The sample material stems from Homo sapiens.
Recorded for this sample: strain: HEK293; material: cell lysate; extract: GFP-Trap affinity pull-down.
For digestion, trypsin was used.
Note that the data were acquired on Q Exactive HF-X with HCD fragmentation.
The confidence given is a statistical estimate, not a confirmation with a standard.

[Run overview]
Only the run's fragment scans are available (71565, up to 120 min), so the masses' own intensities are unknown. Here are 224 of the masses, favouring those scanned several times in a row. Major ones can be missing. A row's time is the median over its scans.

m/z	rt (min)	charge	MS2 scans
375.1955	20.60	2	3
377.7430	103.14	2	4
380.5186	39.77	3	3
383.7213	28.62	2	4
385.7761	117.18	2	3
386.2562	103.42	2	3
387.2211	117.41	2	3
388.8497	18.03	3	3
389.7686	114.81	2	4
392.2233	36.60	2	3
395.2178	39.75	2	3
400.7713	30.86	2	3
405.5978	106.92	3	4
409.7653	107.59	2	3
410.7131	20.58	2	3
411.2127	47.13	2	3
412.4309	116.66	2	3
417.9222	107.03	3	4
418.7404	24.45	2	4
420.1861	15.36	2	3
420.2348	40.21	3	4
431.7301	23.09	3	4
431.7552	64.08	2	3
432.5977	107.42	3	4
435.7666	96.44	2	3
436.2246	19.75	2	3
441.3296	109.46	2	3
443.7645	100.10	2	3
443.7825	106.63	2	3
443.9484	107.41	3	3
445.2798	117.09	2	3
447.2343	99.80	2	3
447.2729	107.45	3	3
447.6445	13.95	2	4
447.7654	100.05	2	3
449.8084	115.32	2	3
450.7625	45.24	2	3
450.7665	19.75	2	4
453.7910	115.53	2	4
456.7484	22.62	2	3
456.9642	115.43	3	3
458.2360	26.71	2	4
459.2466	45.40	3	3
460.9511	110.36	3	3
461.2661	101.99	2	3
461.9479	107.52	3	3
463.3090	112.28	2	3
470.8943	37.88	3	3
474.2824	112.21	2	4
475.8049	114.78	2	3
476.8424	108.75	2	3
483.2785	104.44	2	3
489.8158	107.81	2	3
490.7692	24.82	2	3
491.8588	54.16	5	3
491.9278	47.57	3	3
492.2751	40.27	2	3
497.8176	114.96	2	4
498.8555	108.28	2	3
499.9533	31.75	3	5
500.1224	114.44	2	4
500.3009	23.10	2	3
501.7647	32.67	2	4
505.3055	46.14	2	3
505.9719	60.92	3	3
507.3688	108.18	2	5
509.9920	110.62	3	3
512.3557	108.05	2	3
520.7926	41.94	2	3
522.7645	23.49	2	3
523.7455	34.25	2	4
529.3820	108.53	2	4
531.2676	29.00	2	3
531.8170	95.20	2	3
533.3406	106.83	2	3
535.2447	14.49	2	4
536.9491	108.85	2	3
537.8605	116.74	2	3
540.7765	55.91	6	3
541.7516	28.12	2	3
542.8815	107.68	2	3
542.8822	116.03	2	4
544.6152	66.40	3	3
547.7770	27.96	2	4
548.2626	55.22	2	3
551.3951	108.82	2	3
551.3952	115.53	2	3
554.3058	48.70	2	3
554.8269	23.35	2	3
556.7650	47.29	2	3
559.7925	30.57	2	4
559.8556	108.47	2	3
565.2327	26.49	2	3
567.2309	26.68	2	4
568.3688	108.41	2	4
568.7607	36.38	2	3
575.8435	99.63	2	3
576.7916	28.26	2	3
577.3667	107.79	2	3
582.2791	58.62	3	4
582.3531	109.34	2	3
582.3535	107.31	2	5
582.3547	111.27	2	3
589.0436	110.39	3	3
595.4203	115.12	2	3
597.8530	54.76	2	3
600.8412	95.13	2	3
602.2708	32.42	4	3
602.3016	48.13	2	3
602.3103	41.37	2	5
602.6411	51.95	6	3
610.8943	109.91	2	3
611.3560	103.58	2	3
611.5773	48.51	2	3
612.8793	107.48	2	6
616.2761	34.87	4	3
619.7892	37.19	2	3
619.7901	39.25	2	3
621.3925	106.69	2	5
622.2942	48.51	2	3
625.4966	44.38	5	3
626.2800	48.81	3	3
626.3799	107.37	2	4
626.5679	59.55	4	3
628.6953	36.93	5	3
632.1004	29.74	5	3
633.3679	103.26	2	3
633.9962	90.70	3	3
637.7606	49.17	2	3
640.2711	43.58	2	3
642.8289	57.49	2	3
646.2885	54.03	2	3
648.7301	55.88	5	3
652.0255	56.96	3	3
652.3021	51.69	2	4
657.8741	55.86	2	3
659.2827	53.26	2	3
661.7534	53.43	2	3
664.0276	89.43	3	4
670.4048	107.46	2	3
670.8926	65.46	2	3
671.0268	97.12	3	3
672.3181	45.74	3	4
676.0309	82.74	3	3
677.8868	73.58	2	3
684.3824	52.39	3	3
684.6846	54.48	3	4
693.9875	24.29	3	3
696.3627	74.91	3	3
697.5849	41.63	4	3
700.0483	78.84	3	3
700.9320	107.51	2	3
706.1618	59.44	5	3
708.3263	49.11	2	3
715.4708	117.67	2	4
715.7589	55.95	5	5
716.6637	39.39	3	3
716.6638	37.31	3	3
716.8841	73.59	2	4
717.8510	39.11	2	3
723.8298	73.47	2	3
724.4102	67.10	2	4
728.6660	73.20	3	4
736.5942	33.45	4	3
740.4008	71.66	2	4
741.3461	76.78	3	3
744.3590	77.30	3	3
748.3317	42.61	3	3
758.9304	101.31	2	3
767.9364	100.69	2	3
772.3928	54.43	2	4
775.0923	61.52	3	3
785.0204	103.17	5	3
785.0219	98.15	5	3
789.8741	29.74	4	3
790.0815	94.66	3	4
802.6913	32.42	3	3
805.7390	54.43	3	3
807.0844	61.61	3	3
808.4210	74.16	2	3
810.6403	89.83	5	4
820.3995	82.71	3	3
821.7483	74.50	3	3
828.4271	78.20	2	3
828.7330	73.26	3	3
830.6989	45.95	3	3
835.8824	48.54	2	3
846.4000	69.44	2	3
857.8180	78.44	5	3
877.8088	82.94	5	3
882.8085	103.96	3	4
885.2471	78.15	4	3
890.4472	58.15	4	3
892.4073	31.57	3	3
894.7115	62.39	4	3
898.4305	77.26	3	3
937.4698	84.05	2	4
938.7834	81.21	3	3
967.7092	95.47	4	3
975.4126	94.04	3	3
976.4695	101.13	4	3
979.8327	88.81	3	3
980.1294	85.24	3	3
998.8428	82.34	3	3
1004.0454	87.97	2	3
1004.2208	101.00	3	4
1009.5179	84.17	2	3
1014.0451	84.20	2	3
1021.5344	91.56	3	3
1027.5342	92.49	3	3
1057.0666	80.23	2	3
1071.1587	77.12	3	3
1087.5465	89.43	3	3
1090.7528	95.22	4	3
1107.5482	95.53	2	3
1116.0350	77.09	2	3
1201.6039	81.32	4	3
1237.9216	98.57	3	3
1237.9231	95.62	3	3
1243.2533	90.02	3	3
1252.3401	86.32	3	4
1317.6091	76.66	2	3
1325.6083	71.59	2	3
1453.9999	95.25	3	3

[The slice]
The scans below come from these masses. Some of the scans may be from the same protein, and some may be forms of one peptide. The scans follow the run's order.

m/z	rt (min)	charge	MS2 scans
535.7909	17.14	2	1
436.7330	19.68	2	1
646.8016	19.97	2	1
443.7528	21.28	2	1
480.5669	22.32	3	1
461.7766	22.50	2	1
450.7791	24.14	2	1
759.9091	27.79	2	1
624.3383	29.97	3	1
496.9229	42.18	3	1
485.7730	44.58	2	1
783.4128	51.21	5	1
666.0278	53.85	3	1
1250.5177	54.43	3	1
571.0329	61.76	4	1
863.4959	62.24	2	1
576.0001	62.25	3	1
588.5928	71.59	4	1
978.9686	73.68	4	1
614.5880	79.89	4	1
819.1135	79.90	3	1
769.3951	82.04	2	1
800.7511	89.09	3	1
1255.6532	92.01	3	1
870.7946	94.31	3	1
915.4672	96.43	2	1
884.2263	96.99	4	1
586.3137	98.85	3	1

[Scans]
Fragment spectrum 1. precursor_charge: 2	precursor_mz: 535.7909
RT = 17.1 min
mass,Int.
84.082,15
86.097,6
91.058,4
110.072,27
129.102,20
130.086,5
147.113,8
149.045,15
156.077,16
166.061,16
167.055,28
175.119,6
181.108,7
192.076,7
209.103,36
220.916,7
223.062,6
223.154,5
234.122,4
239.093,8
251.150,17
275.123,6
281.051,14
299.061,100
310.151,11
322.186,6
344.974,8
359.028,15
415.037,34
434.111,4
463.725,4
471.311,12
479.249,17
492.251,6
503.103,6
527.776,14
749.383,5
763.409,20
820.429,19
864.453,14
Fragment ions: y1 175.119; y6 749.383; y7 820.429; y8++ 479.249; b2 251.150; b3 322.186; a2 223.154; K-NH3 immonium 84.082; L/I immonium 86.097; H immonium 110.072
Matches:
- IHAGEKPYR, 95%
From: Zinc finger protein 629 (ZNF629, Q9UEG4)

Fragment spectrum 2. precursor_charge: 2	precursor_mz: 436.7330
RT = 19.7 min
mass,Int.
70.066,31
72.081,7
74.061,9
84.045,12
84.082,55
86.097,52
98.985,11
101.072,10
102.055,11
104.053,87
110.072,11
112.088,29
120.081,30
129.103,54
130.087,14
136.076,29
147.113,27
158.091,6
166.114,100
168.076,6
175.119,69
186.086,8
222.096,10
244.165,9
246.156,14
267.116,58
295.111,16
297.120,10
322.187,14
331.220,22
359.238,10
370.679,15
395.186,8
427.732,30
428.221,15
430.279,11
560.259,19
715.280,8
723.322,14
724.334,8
Fragment ions: y1 175.119; y2 246.156; y3 359.238; y4 430.279; b2 186.086; b2-H2O 168.076; b3-NH3 297.120; a1 101.072; a2 158.091; p-H2O++ 427.732; p-NH3++ 428.221; E-H2O immonium 84.045; L/I immonium 86.097; E immonium 102.055; R-NH3 immonium 112.088
Matches:
- QGQEALAR, 99%
From: Tubulin-specific chaperone C (TBCC, Q15814)

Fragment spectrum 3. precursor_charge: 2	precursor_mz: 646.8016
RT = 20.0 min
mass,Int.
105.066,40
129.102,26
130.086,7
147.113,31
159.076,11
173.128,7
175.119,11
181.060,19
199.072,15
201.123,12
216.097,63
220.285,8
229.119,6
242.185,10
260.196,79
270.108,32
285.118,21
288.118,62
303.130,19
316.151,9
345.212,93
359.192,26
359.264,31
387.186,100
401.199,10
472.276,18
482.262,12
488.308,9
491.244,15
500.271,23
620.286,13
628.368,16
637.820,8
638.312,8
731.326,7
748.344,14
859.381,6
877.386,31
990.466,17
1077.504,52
Fragment ions: y1 147.113; y4 491.244; y5 620.286; y6 748.344; y7 877.386; y8 990.466; y9 1077.504; b2 216.097; b3 303.130; y1-H2O 129.102; y1-NH3 130.086; y3-NH3 387.186; y6-NH3 731.326; y7-H2O 859.381; b2-NH3 199.072; b3-H2O 285.118; int SI-CO 173.128; int SI 201.123
Matches:
- SQSIEQESQEK, 99%
From: Pre-mRNA-splicing factor 38B (PRPF38B, Q5VTL8)

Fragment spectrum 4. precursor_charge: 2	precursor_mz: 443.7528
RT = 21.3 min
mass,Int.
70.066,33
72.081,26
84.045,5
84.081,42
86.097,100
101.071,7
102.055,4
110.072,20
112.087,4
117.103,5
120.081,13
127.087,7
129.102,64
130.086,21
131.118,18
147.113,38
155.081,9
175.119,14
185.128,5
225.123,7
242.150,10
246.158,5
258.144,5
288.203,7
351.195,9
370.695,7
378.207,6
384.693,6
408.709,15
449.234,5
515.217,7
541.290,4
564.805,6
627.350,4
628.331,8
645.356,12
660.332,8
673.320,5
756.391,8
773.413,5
Fragment ions: y1 147.113; y5 645.356; y6 773.413; b2 242.150; y1-H2O 129.102; y1-NH3 130.086; y2-H2O 258.144; y5-H2O 627.350; y5-NH3 628.331; y6-NH3 756.391; y6-H2O++ 378.207; b2-NH3 225.123; E-H2O immonium 84.045; K-NH3 immonium 84.081; L/I immonium 86.097; Q immonium 101.071; E immonium 102.055
Matches:
- IQQQLEK, 70%
- LQQQLEK, 25%
From: Signal recognition particle receptor subunit beta (SRPRB, Q9Y5M8) (or a close relative)

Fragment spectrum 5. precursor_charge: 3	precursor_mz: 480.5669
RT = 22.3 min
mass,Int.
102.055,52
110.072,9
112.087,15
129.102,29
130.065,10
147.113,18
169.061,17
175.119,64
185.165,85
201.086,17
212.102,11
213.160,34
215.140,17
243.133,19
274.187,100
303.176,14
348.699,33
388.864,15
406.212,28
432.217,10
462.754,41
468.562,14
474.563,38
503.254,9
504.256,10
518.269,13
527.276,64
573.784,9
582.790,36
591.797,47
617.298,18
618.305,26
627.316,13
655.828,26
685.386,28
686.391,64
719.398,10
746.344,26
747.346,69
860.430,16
Fragment ions: y1 175.119; y5++ 348.699; y6++ 406.212; y7++ 462.754; y8++ 527.276; y9++ 591.797; y10++ 627.316; y11++ 655.828; y8-H2O++ 518.269; y9-H2O++ 582.790; y10-H2O++ 618.305; b2-H2O 169.061; a1 102.055; p-H2O+++ 474.563; int AE 201.086; int EI-CO 215.140; int EI 243.133; H immonium 110.072; R-NH3 immonium 112.087
Matches:
- EGAEEIDRHVER, 99%
From: Pre-mRNA-splicing factor 38B (PRPF38B, Q5VTL8)
Likely co-fragmented peptide: VLENAEGAR, 2+, precursor 479.75. Ions: b2 213.160; y3 303.176; y4 432.217; y5 503.254; y6 617.298; y7 746.344

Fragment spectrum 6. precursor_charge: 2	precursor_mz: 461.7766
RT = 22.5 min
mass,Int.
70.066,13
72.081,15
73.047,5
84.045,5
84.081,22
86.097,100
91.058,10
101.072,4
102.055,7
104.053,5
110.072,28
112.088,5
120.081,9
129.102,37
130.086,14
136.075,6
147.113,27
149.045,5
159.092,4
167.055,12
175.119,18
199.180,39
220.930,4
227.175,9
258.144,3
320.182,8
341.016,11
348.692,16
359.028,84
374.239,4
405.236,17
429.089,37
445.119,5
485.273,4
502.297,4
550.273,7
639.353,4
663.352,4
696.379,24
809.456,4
Fragment ions: y1 147.113; y3 374.239; y4 502.297; y5 639.353; y5++ 320.182; y6 696.379; y6++ 348.692; y7 809.456; y7++ 405.236; b2 227.175; b6 663.352; y1-H2O 129.102; y1-NH3 130.086; y4-NH3 485.273; a2 199.180; Q-NH3 immonium 84.045; K-NH3 immonium 84.081; L/I immonium 86.097; Q immonium 101.072; H immonium 110.072
Matches:
- LLGHQNLK, 99%
From: Hyaluronan mediated motility receptor (HMMR, O75330)

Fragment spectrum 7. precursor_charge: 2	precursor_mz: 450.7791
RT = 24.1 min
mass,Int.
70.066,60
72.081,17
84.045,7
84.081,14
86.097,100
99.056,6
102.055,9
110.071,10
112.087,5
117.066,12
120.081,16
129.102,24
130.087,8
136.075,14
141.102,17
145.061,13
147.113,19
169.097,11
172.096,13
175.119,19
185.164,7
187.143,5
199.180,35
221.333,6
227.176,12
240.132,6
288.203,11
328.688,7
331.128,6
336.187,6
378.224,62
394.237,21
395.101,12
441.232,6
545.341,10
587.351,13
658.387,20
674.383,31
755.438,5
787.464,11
Fragment ions: y1 147.113; y4 545.341; y5 674.383; y6 787.464; y6++ 394.237; b2 227.176; y1-H2O 129.102; y1-NH3 130.087; y5-H2O++ 328.688; a2 199.180; E-H2O immonium 84.045; K-NH3 immonium 84.081; L/I immonium 86.097; E immonium 102.055; R-NH3 immonium 112.087
Matches:
- ILERLEK, 50%
- ILEKEIR, 15%
From: Dynamin-like GTPase OPA1, mitochondrial (OPA1, O60313) (or a close relative), if the peptide is right

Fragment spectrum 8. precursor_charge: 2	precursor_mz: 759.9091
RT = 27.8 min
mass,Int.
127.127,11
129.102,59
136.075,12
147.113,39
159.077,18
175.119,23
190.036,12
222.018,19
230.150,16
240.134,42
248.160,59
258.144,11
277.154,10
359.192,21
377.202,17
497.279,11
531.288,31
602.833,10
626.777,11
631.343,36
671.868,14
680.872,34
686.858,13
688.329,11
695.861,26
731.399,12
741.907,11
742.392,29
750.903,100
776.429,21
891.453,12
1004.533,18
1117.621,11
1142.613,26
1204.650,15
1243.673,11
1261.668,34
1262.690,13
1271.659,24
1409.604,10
Fragment ions: y1 147.113; y2 248.160; y3 377.202; y6 776.429; y7 891.453; y8 1004.533; y9 1117.621; y10 1204.650; y10++ 602.833; y11 1261.668; y11++ 631.343; y12++ 680.872; y13++ 731.399; b2 159.077; b3 258.144; b11 1142.613; b12 1271.659; b13++ 686.858; y1-H2O 129.102; y3-H2O 359.192; y11-H2O 1243.673; y12-H2O++ 671.868; b3-H2O 240.134; b6-H2O 497.279; a3 230.150; p-H2O++ 750.903
Matches:
- GTVGSILDRKDETK, 99%
From: ATP-binding cassette sub-family E member 1 (ABCE1, P61221)

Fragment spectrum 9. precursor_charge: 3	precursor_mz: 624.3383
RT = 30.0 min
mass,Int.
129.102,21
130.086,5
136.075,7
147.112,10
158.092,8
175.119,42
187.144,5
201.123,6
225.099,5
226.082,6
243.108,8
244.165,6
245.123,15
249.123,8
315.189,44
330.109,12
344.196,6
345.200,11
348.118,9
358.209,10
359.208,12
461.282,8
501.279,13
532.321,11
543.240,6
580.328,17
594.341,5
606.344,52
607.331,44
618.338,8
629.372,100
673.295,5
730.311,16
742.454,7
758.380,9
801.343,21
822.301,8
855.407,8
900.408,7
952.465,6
Fragment ions: y1 147.112; y4 461.282; y5 532.321; y6 629.372; y6++ 315.189; y7 742.454; y11++ 594.341; b2 243.108; y1-H2O 129.102; y1-NH3 130.086; b2-H2O 225.099; b2-NH3 226.082; p-H2O+++ 618.338
Matches:
- QNLNVDKDTTLPASARK, 90%
From: Hyaluronan mediated motility receptor (HMMR, O75330)

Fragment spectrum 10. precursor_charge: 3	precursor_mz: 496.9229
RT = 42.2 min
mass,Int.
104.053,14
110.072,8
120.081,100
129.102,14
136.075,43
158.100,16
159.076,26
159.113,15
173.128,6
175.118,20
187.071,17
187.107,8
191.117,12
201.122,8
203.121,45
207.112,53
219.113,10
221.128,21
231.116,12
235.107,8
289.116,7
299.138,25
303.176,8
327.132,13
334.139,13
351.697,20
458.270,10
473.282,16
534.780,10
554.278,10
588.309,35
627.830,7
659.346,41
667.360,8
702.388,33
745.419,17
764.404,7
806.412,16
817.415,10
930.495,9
Fragment ions: y1 175.118; y2 303.176; y4 554.278; y5 667.360; y9++ 534.780; y11++ 627.830; b2 235.107; a2 207.112; int SSN 289.116; H immonium 110.072; F immonium 120.081
Matches:
- SFSVSSNLINHQR, 99%
From: Zinc finger protein 629 (ZNF629, Q9UEG4)
Likely co-fragmented peptide: DAFADAVQR, 2+, precursor 496.74. Ions: b2 187.071; b3 334.139; y4 473.282; y5 588.309; y6 659.346; y7 806.412

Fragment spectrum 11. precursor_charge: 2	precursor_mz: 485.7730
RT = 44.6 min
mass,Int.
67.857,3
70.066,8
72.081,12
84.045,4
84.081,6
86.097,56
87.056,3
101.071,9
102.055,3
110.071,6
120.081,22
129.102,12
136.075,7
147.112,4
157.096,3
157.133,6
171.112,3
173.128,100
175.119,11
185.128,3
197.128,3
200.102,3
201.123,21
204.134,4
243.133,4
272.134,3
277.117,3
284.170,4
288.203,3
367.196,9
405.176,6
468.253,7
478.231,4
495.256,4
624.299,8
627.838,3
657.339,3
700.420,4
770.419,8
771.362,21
Fragment ions: y1 147.112; y2 284.170; y5 657.339; y6 770.419; b2 201.123; y1-H2O 129.102; a2 173.128; int LE 243.133; E-H2O immonium 84.045; K-NH3 immonium 84.081; L/I immonium 86.097; E immonium 102.055; H immonium 110.071
Matches:
- SILEIMHK, 98%
From: Insulin-like growth factor 2 mRNA-binding protein 3 (IGF2BP3, O00425)
Likely co-fragmented peptide: SLFEQYGK, 2+, precursor 486.24. Ions: y2 204.134; y3 367.196; y4 495.256; y5 624.299; y6 771.362

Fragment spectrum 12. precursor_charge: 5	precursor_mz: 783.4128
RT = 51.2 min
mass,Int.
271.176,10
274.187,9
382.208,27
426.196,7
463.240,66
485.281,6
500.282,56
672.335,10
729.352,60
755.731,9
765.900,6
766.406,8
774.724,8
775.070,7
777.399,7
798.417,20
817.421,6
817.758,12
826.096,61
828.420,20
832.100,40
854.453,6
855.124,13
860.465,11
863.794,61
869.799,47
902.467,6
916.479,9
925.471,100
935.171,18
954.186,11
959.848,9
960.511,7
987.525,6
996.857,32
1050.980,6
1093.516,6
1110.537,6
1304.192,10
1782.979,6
Fragment ions: y2 274.187; y4 500.282; y6 672.335; y7 729.352; y8 828.420; y9 925.471; y9++ 463.240; b23+++ 755.731; b25+++ 798.417; b26+++ 832.100; b27++ 1304.192; b27+++ 869.799; b29+++ 935.171; b31+++ 996.857; y11-NH3 1093.516; b3-NH3 382.208; int PVGGD 426.196
Matches:
- LREGAAPGAARPTAPNAQTPSHLGATLPVGQPVGGDPEVR, 90%
From: SHC-transforming protein 1 (SHC1, P29353)

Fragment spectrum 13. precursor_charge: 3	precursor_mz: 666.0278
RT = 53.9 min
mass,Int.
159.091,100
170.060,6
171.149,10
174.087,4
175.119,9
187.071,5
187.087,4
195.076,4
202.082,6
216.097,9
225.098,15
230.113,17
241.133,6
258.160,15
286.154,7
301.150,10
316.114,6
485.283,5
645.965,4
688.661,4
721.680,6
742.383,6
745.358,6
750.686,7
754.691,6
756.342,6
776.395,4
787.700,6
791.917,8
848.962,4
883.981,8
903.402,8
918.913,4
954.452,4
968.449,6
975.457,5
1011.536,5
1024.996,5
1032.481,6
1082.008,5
Fragment ions: y1 175.119; y12++ 742.383; y13++ 791.917; y15++ 883.981; b2 230.113; b3 301.150; y2-H2O 286.154
Matches:
- TQAIVCQQLDLTHLKER, 90%
From: ATP-binding cassette sub-family E member 1 (ABCE1, P61221)

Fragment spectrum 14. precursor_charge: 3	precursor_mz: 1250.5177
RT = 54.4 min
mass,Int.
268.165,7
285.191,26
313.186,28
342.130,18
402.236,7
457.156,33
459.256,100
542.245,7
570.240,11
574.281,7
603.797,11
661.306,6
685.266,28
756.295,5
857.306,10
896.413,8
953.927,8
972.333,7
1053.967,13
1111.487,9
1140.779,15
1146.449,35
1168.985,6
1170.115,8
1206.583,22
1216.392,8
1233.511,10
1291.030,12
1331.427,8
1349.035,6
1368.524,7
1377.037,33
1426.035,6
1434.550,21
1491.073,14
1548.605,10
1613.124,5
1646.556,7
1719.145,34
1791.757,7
Fragment ions: y4 402.236; y5 459.256; y6 574.281; y11 1206.583; y11++ 603.797; y12++ 661.306; y16++ 896.413; y17++ 953.927; y19++ 1053.967; y20++ 1111.487; y21++ 1168.985; y22++ 1233.511; y23++ 1291.030; y25++ 1377.037; y26++ 1434.550; y28++ 1548.605; y29++ 1613.124; b4 313.186; y25-NH3++ 1368.524; y26-NH3++ 1426.035; a4 285.191; int PDE 342.130; int PDED 457.156; int PDEDL 570.240; int PDEDLD 685.266
Matches:
- VAAAPDEDLDGDDEDDAEDENNIDNRTNFDGPSAK, 99%
From: EKC/KEOPS complex subunit GON7 (GON7, Q9BXV9)

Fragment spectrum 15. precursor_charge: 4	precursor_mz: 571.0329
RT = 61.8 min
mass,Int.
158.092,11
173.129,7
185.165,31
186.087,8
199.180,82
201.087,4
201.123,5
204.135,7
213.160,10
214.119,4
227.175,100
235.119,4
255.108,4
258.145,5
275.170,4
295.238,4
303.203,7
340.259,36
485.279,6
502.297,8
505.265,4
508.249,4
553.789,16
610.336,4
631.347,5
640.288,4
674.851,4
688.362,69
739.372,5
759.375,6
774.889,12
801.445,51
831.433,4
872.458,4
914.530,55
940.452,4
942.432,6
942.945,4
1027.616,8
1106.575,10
Fragment ions: y4 502.297; y9 1106.575; y9++ 553.789; b2 201.087; y1-NH3 158.092; y4-NH3 485.279
Matches:
- EAGNINQSLM(+15.99)TLRTCMDVLR, 55%
From: Kinesin-like protein KIF23 (KIF23, Q02241), if the peptide is right
Likely co-fragmented peptide: ILLLGEAQVGK, 2+, precursor 570.85. Ions: y2 204.135; b2 227.175; y3 303.203; b3 340.259; y7 688.362; y8 801.445; y9 914.530; y10 1027.616

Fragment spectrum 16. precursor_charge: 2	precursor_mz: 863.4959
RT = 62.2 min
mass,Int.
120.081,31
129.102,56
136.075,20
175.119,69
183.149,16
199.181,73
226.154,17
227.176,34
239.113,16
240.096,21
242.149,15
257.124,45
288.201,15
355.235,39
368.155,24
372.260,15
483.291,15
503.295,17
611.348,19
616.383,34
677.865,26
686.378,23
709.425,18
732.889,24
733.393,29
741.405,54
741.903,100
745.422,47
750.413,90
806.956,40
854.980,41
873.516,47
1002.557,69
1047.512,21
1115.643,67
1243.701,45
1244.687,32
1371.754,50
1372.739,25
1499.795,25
Fragment ions: y1 175.119; y2 288.201; y4 503.295; y5 616.383; y6 745.422; y7 873.516; y8 1002.557; y9 1115.643; y10 1243.701; y11 1371.754; y11++ 686.378; y12++ 750.413; y13++ 806.956; b2 227.176; b3 355.235; b4 483.291; b5 611.348; y11-NH3++ 677.865; y12-H2O++ 741.405; y12-NH3++ 741.903; a2 199.181; p-NH3++ 854.980; int IQ 242.149; int QQ 257.124
Matches:
- LIQQQLEKELNTLR, 99%
From: Signal recognition particle receptor subunit beta (SRPRB, Q9Y5M8)

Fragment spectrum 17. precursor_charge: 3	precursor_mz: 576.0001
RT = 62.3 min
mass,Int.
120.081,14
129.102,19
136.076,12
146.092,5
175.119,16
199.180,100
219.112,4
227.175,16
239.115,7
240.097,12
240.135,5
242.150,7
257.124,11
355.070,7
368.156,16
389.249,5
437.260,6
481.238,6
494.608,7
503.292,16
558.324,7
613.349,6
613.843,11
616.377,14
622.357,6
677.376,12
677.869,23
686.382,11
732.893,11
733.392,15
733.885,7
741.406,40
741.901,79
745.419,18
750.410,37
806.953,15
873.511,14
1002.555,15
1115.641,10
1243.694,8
The same neutral mass as scan 16, in a different charge state and at about the same time. The peaks in common include that scan's y6, y7, y8, y9, y10, y11++, y12++ and y13++.
Fragment ions: y1 175.119; y3 389.249; y4 503.292; y5 616.377; y6 745.419; y7 873.511; y7++ 437.260; y8 1002.555; y9 1115.641; y9++ 558.324; y10 1243.694; y10++ 622.357; y11++ 686.382; y12++ 750.410; y13++ 806.953; b2 227.175; y10-H2O++ 613.349; y10-NH3++ 613.843; y11-H2O++ 677.376; y11-NH3++ 677.869; y12-H2O++ 741.406; y12-NH3++ 741.901; a2 199.180; int IQ 242.150; int QQ 257.124
Matches:
- LIQQQLEKELNTLR, 99%
From: Signal recognition particle receptor subunit beta (SRPRB, Q9Y5M8)

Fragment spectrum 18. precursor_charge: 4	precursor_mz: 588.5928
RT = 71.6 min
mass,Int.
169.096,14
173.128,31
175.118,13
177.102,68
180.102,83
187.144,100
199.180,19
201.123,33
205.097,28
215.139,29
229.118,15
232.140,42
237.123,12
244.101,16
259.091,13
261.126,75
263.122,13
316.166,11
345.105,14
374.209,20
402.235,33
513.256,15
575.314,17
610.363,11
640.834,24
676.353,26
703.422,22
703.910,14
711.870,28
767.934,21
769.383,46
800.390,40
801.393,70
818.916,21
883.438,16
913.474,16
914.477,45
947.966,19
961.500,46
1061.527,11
Fragment ions: y11++ 610.363; y13++ 703.422; y14++ 767.934
Matches:
- LKPAFFLESVDAHLQIGPLKK, 60%
From: E3 ubiquitin-protein ligase TRIM47 (TRIM47, Q96LD4), if the peptide is right
Likely co-fragmented peptide: IM(+15.99)LPWDPTGK, 2+, precursor 587.30. Ions: b2 261.126; b3 374.209; y4 402.235; y7 800.390; y8 913.474

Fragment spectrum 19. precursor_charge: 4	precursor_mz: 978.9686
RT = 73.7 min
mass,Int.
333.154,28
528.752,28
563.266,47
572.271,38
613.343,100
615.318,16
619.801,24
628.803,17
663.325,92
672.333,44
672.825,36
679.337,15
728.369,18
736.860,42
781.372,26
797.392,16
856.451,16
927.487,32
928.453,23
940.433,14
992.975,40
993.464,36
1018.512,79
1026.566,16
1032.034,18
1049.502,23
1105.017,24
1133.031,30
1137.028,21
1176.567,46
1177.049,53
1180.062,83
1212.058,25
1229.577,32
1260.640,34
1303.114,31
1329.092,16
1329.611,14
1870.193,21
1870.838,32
Fragment ions: y5 613.343; y6 728.369; y7 856.451; y8 927.487; y9 1026.566; y11 1260.640; y18++ 1018.512; y18+++ 679.337; y21++ 1133.031; y22++ 1176.567; y23++ 1212.058; b7 797.392; b8 928.453; b9++ 528.752; b10++ 572.271; b11++ 628.803; b12++ 672.333; b14++ 781.372; b10-H2O++ 563.266; b11-H2O++ 619.801; b12-H2O++ 663.325; b13-H2O++ 736.860
Matches:
- (-17.03)-QIIANHHMQSISFASGGDPDTAEYVAYVAKDPVNQR, 90%
From: SHC-transforming protein 1 (SHC1, P29353)

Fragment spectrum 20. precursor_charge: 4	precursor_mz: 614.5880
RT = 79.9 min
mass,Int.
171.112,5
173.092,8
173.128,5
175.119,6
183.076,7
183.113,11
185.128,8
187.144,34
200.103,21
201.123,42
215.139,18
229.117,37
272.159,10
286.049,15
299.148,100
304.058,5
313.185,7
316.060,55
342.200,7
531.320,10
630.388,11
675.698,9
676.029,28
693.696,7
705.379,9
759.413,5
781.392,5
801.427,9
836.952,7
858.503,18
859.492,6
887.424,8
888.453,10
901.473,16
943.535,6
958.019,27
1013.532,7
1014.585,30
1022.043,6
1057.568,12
Fragment ions: y14++ 836.952; y15++ 901.473; y16++ 958.019; y17++ 1022.043; y18++ 1057.568; y18+++ 705.379; b2 229.117; b3 342.200; y17-NH3++ 1013.532; a2 201.123; int IAQ 313.185
Matches:
- LDIAQLEENLKEKNDEILSLK, 90%
From: Hyaluronan mediated motility receptor (HMMR, O75330)

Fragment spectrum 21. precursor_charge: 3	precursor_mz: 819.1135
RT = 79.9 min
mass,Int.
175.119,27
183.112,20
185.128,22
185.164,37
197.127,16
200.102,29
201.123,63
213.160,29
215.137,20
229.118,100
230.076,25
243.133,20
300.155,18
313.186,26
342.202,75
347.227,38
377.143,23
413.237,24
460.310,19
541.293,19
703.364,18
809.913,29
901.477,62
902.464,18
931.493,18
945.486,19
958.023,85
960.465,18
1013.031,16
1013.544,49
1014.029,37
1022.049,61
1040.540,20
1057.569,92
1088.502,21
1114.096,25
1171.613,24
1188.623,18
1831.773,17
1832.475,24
Same neutral mass as scan 20, at another charge and at about the same time. The peaks in common include that scan's b2, b3, y15++, y16++, y17++ and y18++.
Fragment ions: y3 347.227; y4 460.310; y8 931.493; y15++ 901.477; y16++ 958.023; y17++ 1022.049; y18++ 1057.569; y19++ 1114.096; y20++ 1171.613; b2 229.118; b3 342.202; b4 413.237; b5 541.293; y17-H2O++ 1013.031; y17-NH3++ 1013.544; a2 201.123; int IA 185.128; int AQ 200.102; int LE-CO 215.137; int ND 230.076; int LE 243.133; int DIA 300.155; int IAQ 313.186
Matches:
- LDIAQLEENLKEKNDEILSLK, 90%
From: Hyaluronan mediated motility receptor (HMMR, O75330)

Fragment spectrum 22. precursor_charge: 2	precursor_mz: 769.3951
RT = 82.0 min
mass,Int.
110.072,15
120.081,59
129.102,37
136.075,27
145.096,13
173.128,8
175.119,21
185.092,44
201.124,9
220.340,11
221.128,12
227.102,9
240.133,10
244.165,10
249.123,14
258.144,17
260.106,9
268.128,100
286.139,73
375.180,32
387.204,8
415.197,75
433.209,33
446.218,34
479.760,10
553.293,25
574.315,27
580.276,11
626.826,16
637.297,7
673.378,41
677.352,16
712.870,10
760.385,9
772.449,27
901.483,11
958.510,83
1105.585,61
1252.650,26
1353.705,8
Fragment ions: y1 175.119; y3 375.180; y4 446.218; y5 574.315; y6 673.378; y7 772.449; y8 901.483; y9 958.510; y9++ 479.760; y10 1105.585; y10++ 553.293; y11 1252.650; y11++ 626.826; y12 1353.705; y12++ 677.352; y13++ 712.870; b2 185.092; b3 286.139; b4 433.209; b5 580.276; b6 637.297; b3-H2O 268.128; b4-H2O 415.197; a3 258.144; p-H2O++ 760.385; int TF-CO 221.128; int TF 249.123; F immonium 120.081
Matches:
- (+42.01)-AATFFGEVVKAPCR, 99%
From: Proteasome assembly chaperone 1 (PSMG1, O95456)

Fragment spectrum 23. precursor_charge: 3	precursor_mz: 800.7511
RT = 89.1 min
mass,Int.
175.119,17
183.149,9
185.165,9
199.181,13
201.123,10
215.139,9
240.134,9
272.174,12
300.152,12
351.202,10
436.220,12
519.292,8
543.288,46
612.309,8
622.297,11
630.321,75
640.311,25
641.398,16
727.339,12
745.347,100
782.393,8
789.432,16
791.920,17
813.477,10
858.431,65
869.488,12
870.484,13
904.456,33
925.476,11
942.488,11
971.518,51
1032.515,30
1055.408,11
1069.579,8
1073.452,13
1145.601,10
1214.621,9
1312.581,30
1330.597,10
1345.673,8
Fragment ions: y1 175.119; y7 789.432; y8 904.456; y9 1032.515; y10 1145.601; y12 1345.673; b8 942.488
Matches:
- QNLSKEELIAELQDCEGLIVR, 90%
From: D-3-phosphoglycerate dehydrogenase (PHGDH, O43175)

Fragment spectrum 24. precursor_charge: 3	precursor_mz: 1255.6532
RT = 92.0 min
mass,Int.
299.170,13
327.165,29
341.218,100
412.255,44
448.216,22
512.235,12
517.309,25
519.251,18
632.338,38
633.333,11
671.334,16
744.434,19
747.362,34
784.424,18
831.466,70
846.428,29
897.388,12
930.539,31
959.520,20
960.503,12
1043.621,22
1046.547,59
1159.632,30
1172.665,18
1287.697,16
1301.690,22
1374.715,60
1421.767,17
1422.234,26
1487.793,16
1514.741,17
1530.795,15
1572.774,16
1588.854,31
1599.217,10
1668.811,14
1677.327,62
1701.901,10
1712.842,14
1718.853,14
Fragment ions: y4 448.216; y5 519.251; y6 632.338; y7 747.362; y8 846.428; y9 959.520; y10 1046.547; y11 1159.632; y12 1287.697; y13 1374.715; y14 1487.793; y15 1588.854; y26++ 1421.767; y31++ 1677.327; y32++ 1712.842; b3 341.218; b4 412.255; y31-NH3++ 1668.811; int VQA 299.170; int PLDAD 512.235
Matches:
- LVQAPLDADGDNVLQEKEQITISQLSLVDLAGSER, 90%
From: Kinesin-like protein KIF23 (KIF23, Q02241)

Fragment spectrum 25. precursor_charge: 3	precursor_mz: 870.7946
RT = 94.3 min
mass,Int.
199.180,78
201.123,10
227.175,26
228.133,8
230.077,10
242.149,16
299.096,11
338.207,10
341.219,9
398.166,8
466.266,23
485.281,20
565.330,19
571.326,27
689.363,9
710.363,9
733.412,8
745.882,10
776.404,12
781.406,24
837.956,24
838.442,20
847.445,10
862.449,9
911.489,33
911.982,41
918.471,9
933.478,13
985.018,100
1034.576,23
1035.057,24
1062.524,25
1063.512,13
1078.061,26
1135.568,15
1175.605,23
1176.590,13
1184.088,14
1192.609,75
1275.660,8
Fragment ions: y10++ 571.326; y12++ 710.363; y13++ 745.882; y14++ 781.406; y15++ 837.956; y16++ 911.489; y17++ 985.018; y19++ 1078.061; y20++ 1135.568; y21++ 1192.609; b2 227.175; b3 341.219; y21-NH3++ 1184.088; b8-H2O 918.471; a2 199.180; int IN 228.133; int ND 230.077
Matches:
- LINDSVFFLAAYDLRQGQEALAR, 90%
From: Tubulin-specific chaperone C (TBCC, Q15814)

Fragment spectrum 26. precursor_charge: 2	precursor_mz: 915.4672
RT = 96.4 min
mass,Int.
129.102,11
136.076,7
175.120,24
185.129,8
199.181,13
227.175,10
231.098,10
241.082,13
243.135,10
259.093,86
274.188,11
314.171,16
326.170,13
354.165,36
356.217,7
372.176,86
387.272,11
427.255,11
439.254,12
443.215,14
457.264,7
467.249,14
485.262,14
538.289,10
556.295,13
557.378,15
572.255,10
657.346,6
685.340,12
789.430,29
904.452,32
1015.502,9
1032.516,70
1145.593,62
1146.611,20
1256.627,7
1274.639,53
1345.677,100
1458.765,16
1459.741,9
Compared with scan 23, this peptide measures about 570.31 Da lighter. Recurring here: scan 23's y1, y7, y8, y9, y10 and y12. Moved by the same mass: that scan's b8 to 372.176 (b3 here).
Fragment ions: y1 175.120; y2 274.188; y3 387.272; y5 557.378; y7 789.430; y8 904.452; y9 1032.516; y10 1145.593; y11 1274.639; y12 1345.677; y13 1458.765; b2 259.093; b3 372.176; b4 485.262; b5 556.295; b6 685.340; y11-H2O 1256.627; b2-H2O 241.082; b3-H2O 354.165; b4-H2O 467.249; b5-H2O 538.289; a2 231.098; a4 457.264; a6 657.346; int IA 185.129; int LI-CO 199.181; int LI 227.175; int EL 243.135; int IAE 314.171; int ELI 356.217; int ELIA 427.255
Matches:
- EELIAELQDCEGLIVR, 99%
From: D-3-phosphoglycerate dehydrogenase (PHGDH, O43175)

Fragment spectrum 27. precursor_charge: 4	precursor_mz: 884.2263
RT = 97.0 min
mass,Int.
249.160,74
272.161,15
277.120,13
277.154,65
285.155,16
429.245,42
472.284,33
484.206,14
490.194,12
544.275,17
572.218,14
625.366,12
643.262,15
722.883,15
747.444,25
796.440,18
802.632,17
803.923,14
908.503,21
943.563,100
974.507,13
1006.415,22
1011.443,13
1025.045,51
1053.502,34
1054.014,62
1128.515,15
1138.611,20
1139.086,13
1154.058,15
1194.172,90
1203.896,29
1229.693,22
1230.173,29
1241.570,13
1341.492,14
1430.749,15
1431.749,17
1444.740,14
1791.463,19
Fragment ions: y7 747.444; y9 943.563; y9++ 472.284; y22++ 1194.172; y22+++ 796.440; y23++ 1229.693; y27++ 1430.749; b2 277.154; b4-H2O 429.245; b5-NH3 544.275; a2 249.160; int IGN 285.155
Matches:
- LYIGNLSEN(+0.98)AAPSDLESIFKDAKIPVSGPFLVK, 30%
- LYIGNLSENAAPSDLESIFKDAKIPVSGPFLVK selected as M+1, 15%
- LYIGN(+0.98)LSENAAPSDLESIFKDAKIPVSGPFLVK, 5%
From: Insulin-like growth factor 2 mRNA-binding protein 3 (IGF2BP3, O00425), if the peptide is right

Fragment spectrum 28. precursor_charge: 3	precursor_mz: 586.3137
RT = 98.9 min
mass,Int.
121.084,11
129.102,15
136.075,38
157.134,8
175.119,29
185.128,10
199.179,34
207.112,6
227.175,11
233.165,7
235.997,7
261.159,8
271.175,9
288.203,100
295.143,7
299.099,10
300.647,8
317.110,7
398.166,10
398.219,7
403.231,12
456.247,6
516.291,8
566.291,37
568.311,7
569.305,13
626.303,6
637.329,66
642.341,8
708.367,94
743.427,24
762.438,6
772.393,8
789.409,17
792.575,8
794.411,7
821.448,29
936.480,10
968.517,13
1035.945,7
Fragment ions: y1 175.119; y2 288.203; y3 403.231; y4 566.291; y5 637.329; y6 708.367; y7 821.448; y8 968.517; b2 227.175; b4 456.247; b6 642.341; b7 789.409; b8 936.480; y2-NH3 271.175; b7-NH3 772.393; a2 199.179; int LA-CO 157.134; int LA 185.128; int FL-CO 233.165; int FL 261.159; int FF 295.143; int NDS-H2O 299.099; int NDS 317.110; Y immonium 136.075
Matches:
- LINDSVFFLAAYDLR, 99%
From: Tubulin-specific chaperone C (TBCC, Q15814)

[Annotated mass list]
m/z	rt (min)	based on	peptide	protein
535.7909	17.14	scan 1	IHAGEKPYR	ZNF629
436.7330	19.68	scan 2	QGQEALAR	TBCC
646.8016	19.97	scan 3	SQSIEQESQEK	PRPF38B
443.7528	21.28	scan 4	IQQQLEK (I or L uncertain)	SRPRB (or a close relative)
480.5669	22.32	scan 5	EGAEEIDRHVER	PRPF38B
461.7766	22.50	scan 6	LLGHQNLK	HMMR
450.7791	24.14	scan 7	ILERLEK (uncertain)	OPA1 (or a close relative), if the peptide is right
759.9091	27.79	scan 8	GTVGSILDRKDETK	ABCE1
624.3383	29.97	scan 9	QNLNVDKDTTLPASARK	HMMR
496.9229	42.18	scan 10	SFSVSSNLINHQR	ZNF629
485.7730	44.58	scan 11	SILEIMHK	IGF2BP3
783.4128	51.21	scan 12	LREGAAPGAARPTAPNAQTPSHLGATLPVGQPVGGDPEVR	SHC1
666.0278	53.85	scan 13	TQAIVCQQLDLTHLKER	ABCE1
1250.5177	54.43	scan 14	VAAAPDEDLDGDDEDDAEDENNIDNRTNFDGPSAK	GON7
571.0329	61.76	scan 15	EAGNINQSLM(+15.99)TLRTCMDVLR (uncertain)	KIF23, if the peptide is right
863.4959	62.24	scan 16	LIQQQLEKELNTLR	SRPRB
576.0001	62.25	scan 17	LIQQQLEKELNTLR	SRPRB
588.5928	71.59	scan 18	LKPAFFLESVDAHLQIGPLKK (uncertain)	TRIM47, if the peptide is right
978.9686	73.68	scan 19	(-17.03)-QIIANHHMQSISFASGGDPDTAEYVAYVAKDPVNQR	SHC1
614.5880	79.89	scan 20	LDIAQLEENLKEKNDEILSLK	HMMR
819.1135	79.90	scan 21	LDIAQLEENLKEKNDEILSLK	HMMR
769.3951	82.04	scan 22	(+42.01)-AATFFGEVVKAPCR	PSMG1
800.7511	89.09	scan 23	QNLSKEELIAELQDCEGLIVR	PHGDH
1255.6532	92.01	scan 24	LVQAPLDADGDNVLQEKEQITISQLSLVDLAGSER	KIF23
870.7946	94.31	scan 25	LINDSVFFLAAYDLRQGQEALAR	TBCC
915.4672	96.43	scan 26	EELIAELQDCEGLIVR	PHGDH
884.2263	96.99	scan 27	LYIGNLSEN(+0.98)AAPSDLESIFKDAKIPVSGPFLVK (only a guess)	IGF2BP3, if the peptide is right
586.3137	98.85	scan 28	LINDSVFFLAAYDLR	TBCC

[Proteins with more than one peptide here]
- Scans 1 and 10: 2 peptides of Zinc finger protein 629 (ZNF629, Q9UEG4). These scans cover residues 311-319 and 410-422 of its 869 residues.
- Scans 2, 25 and 28: 3 peptides of Tubulin-specific chaperone C (TBCC, Q15814). These scans cover residues 97-119 of its 346 residues.
- Scans 3 and 5: 2 peptides of Pre-mRNA-splicing factor 38B (PRPF38B, Q5VTL8). These scans cover residues 246-257 and 527-537 of its 546 residues.
- Scans 4, 16 and 17: 2 peptides of Signal recognition particle receptor subunit beta (SRPRB, Q9Y5M8). These scans cover residues 192-205 of its 271 residues. 1 of the peptides could also come from a close relative.
- Scans 6, 9, 20 and 21: 3 peptides of Hyaluronan mediated motility receptor (HMMR, O75330). These scans cover residues 52-68, 252-272 and 628-635 of its 724 residues.
- Scans 8 and 13: 2 peptides of ATP-binding cassette sub-family E member 1 (ABCE1, P61221). These scans cover residues 182-212 of its 599 residues.
- Scans 12 and 19: 2 peptides of SHC-transforming protein 1 (SHC1, P29353). These scans cover residues 250-285 and 368-407 of its 583 residues.
- Scans 23 and 26: 2 peptides of D-3-phosphoglycerate dehydrogenase (PHGDH, O43175). These scans cover residues 34-54 of its 533 residues.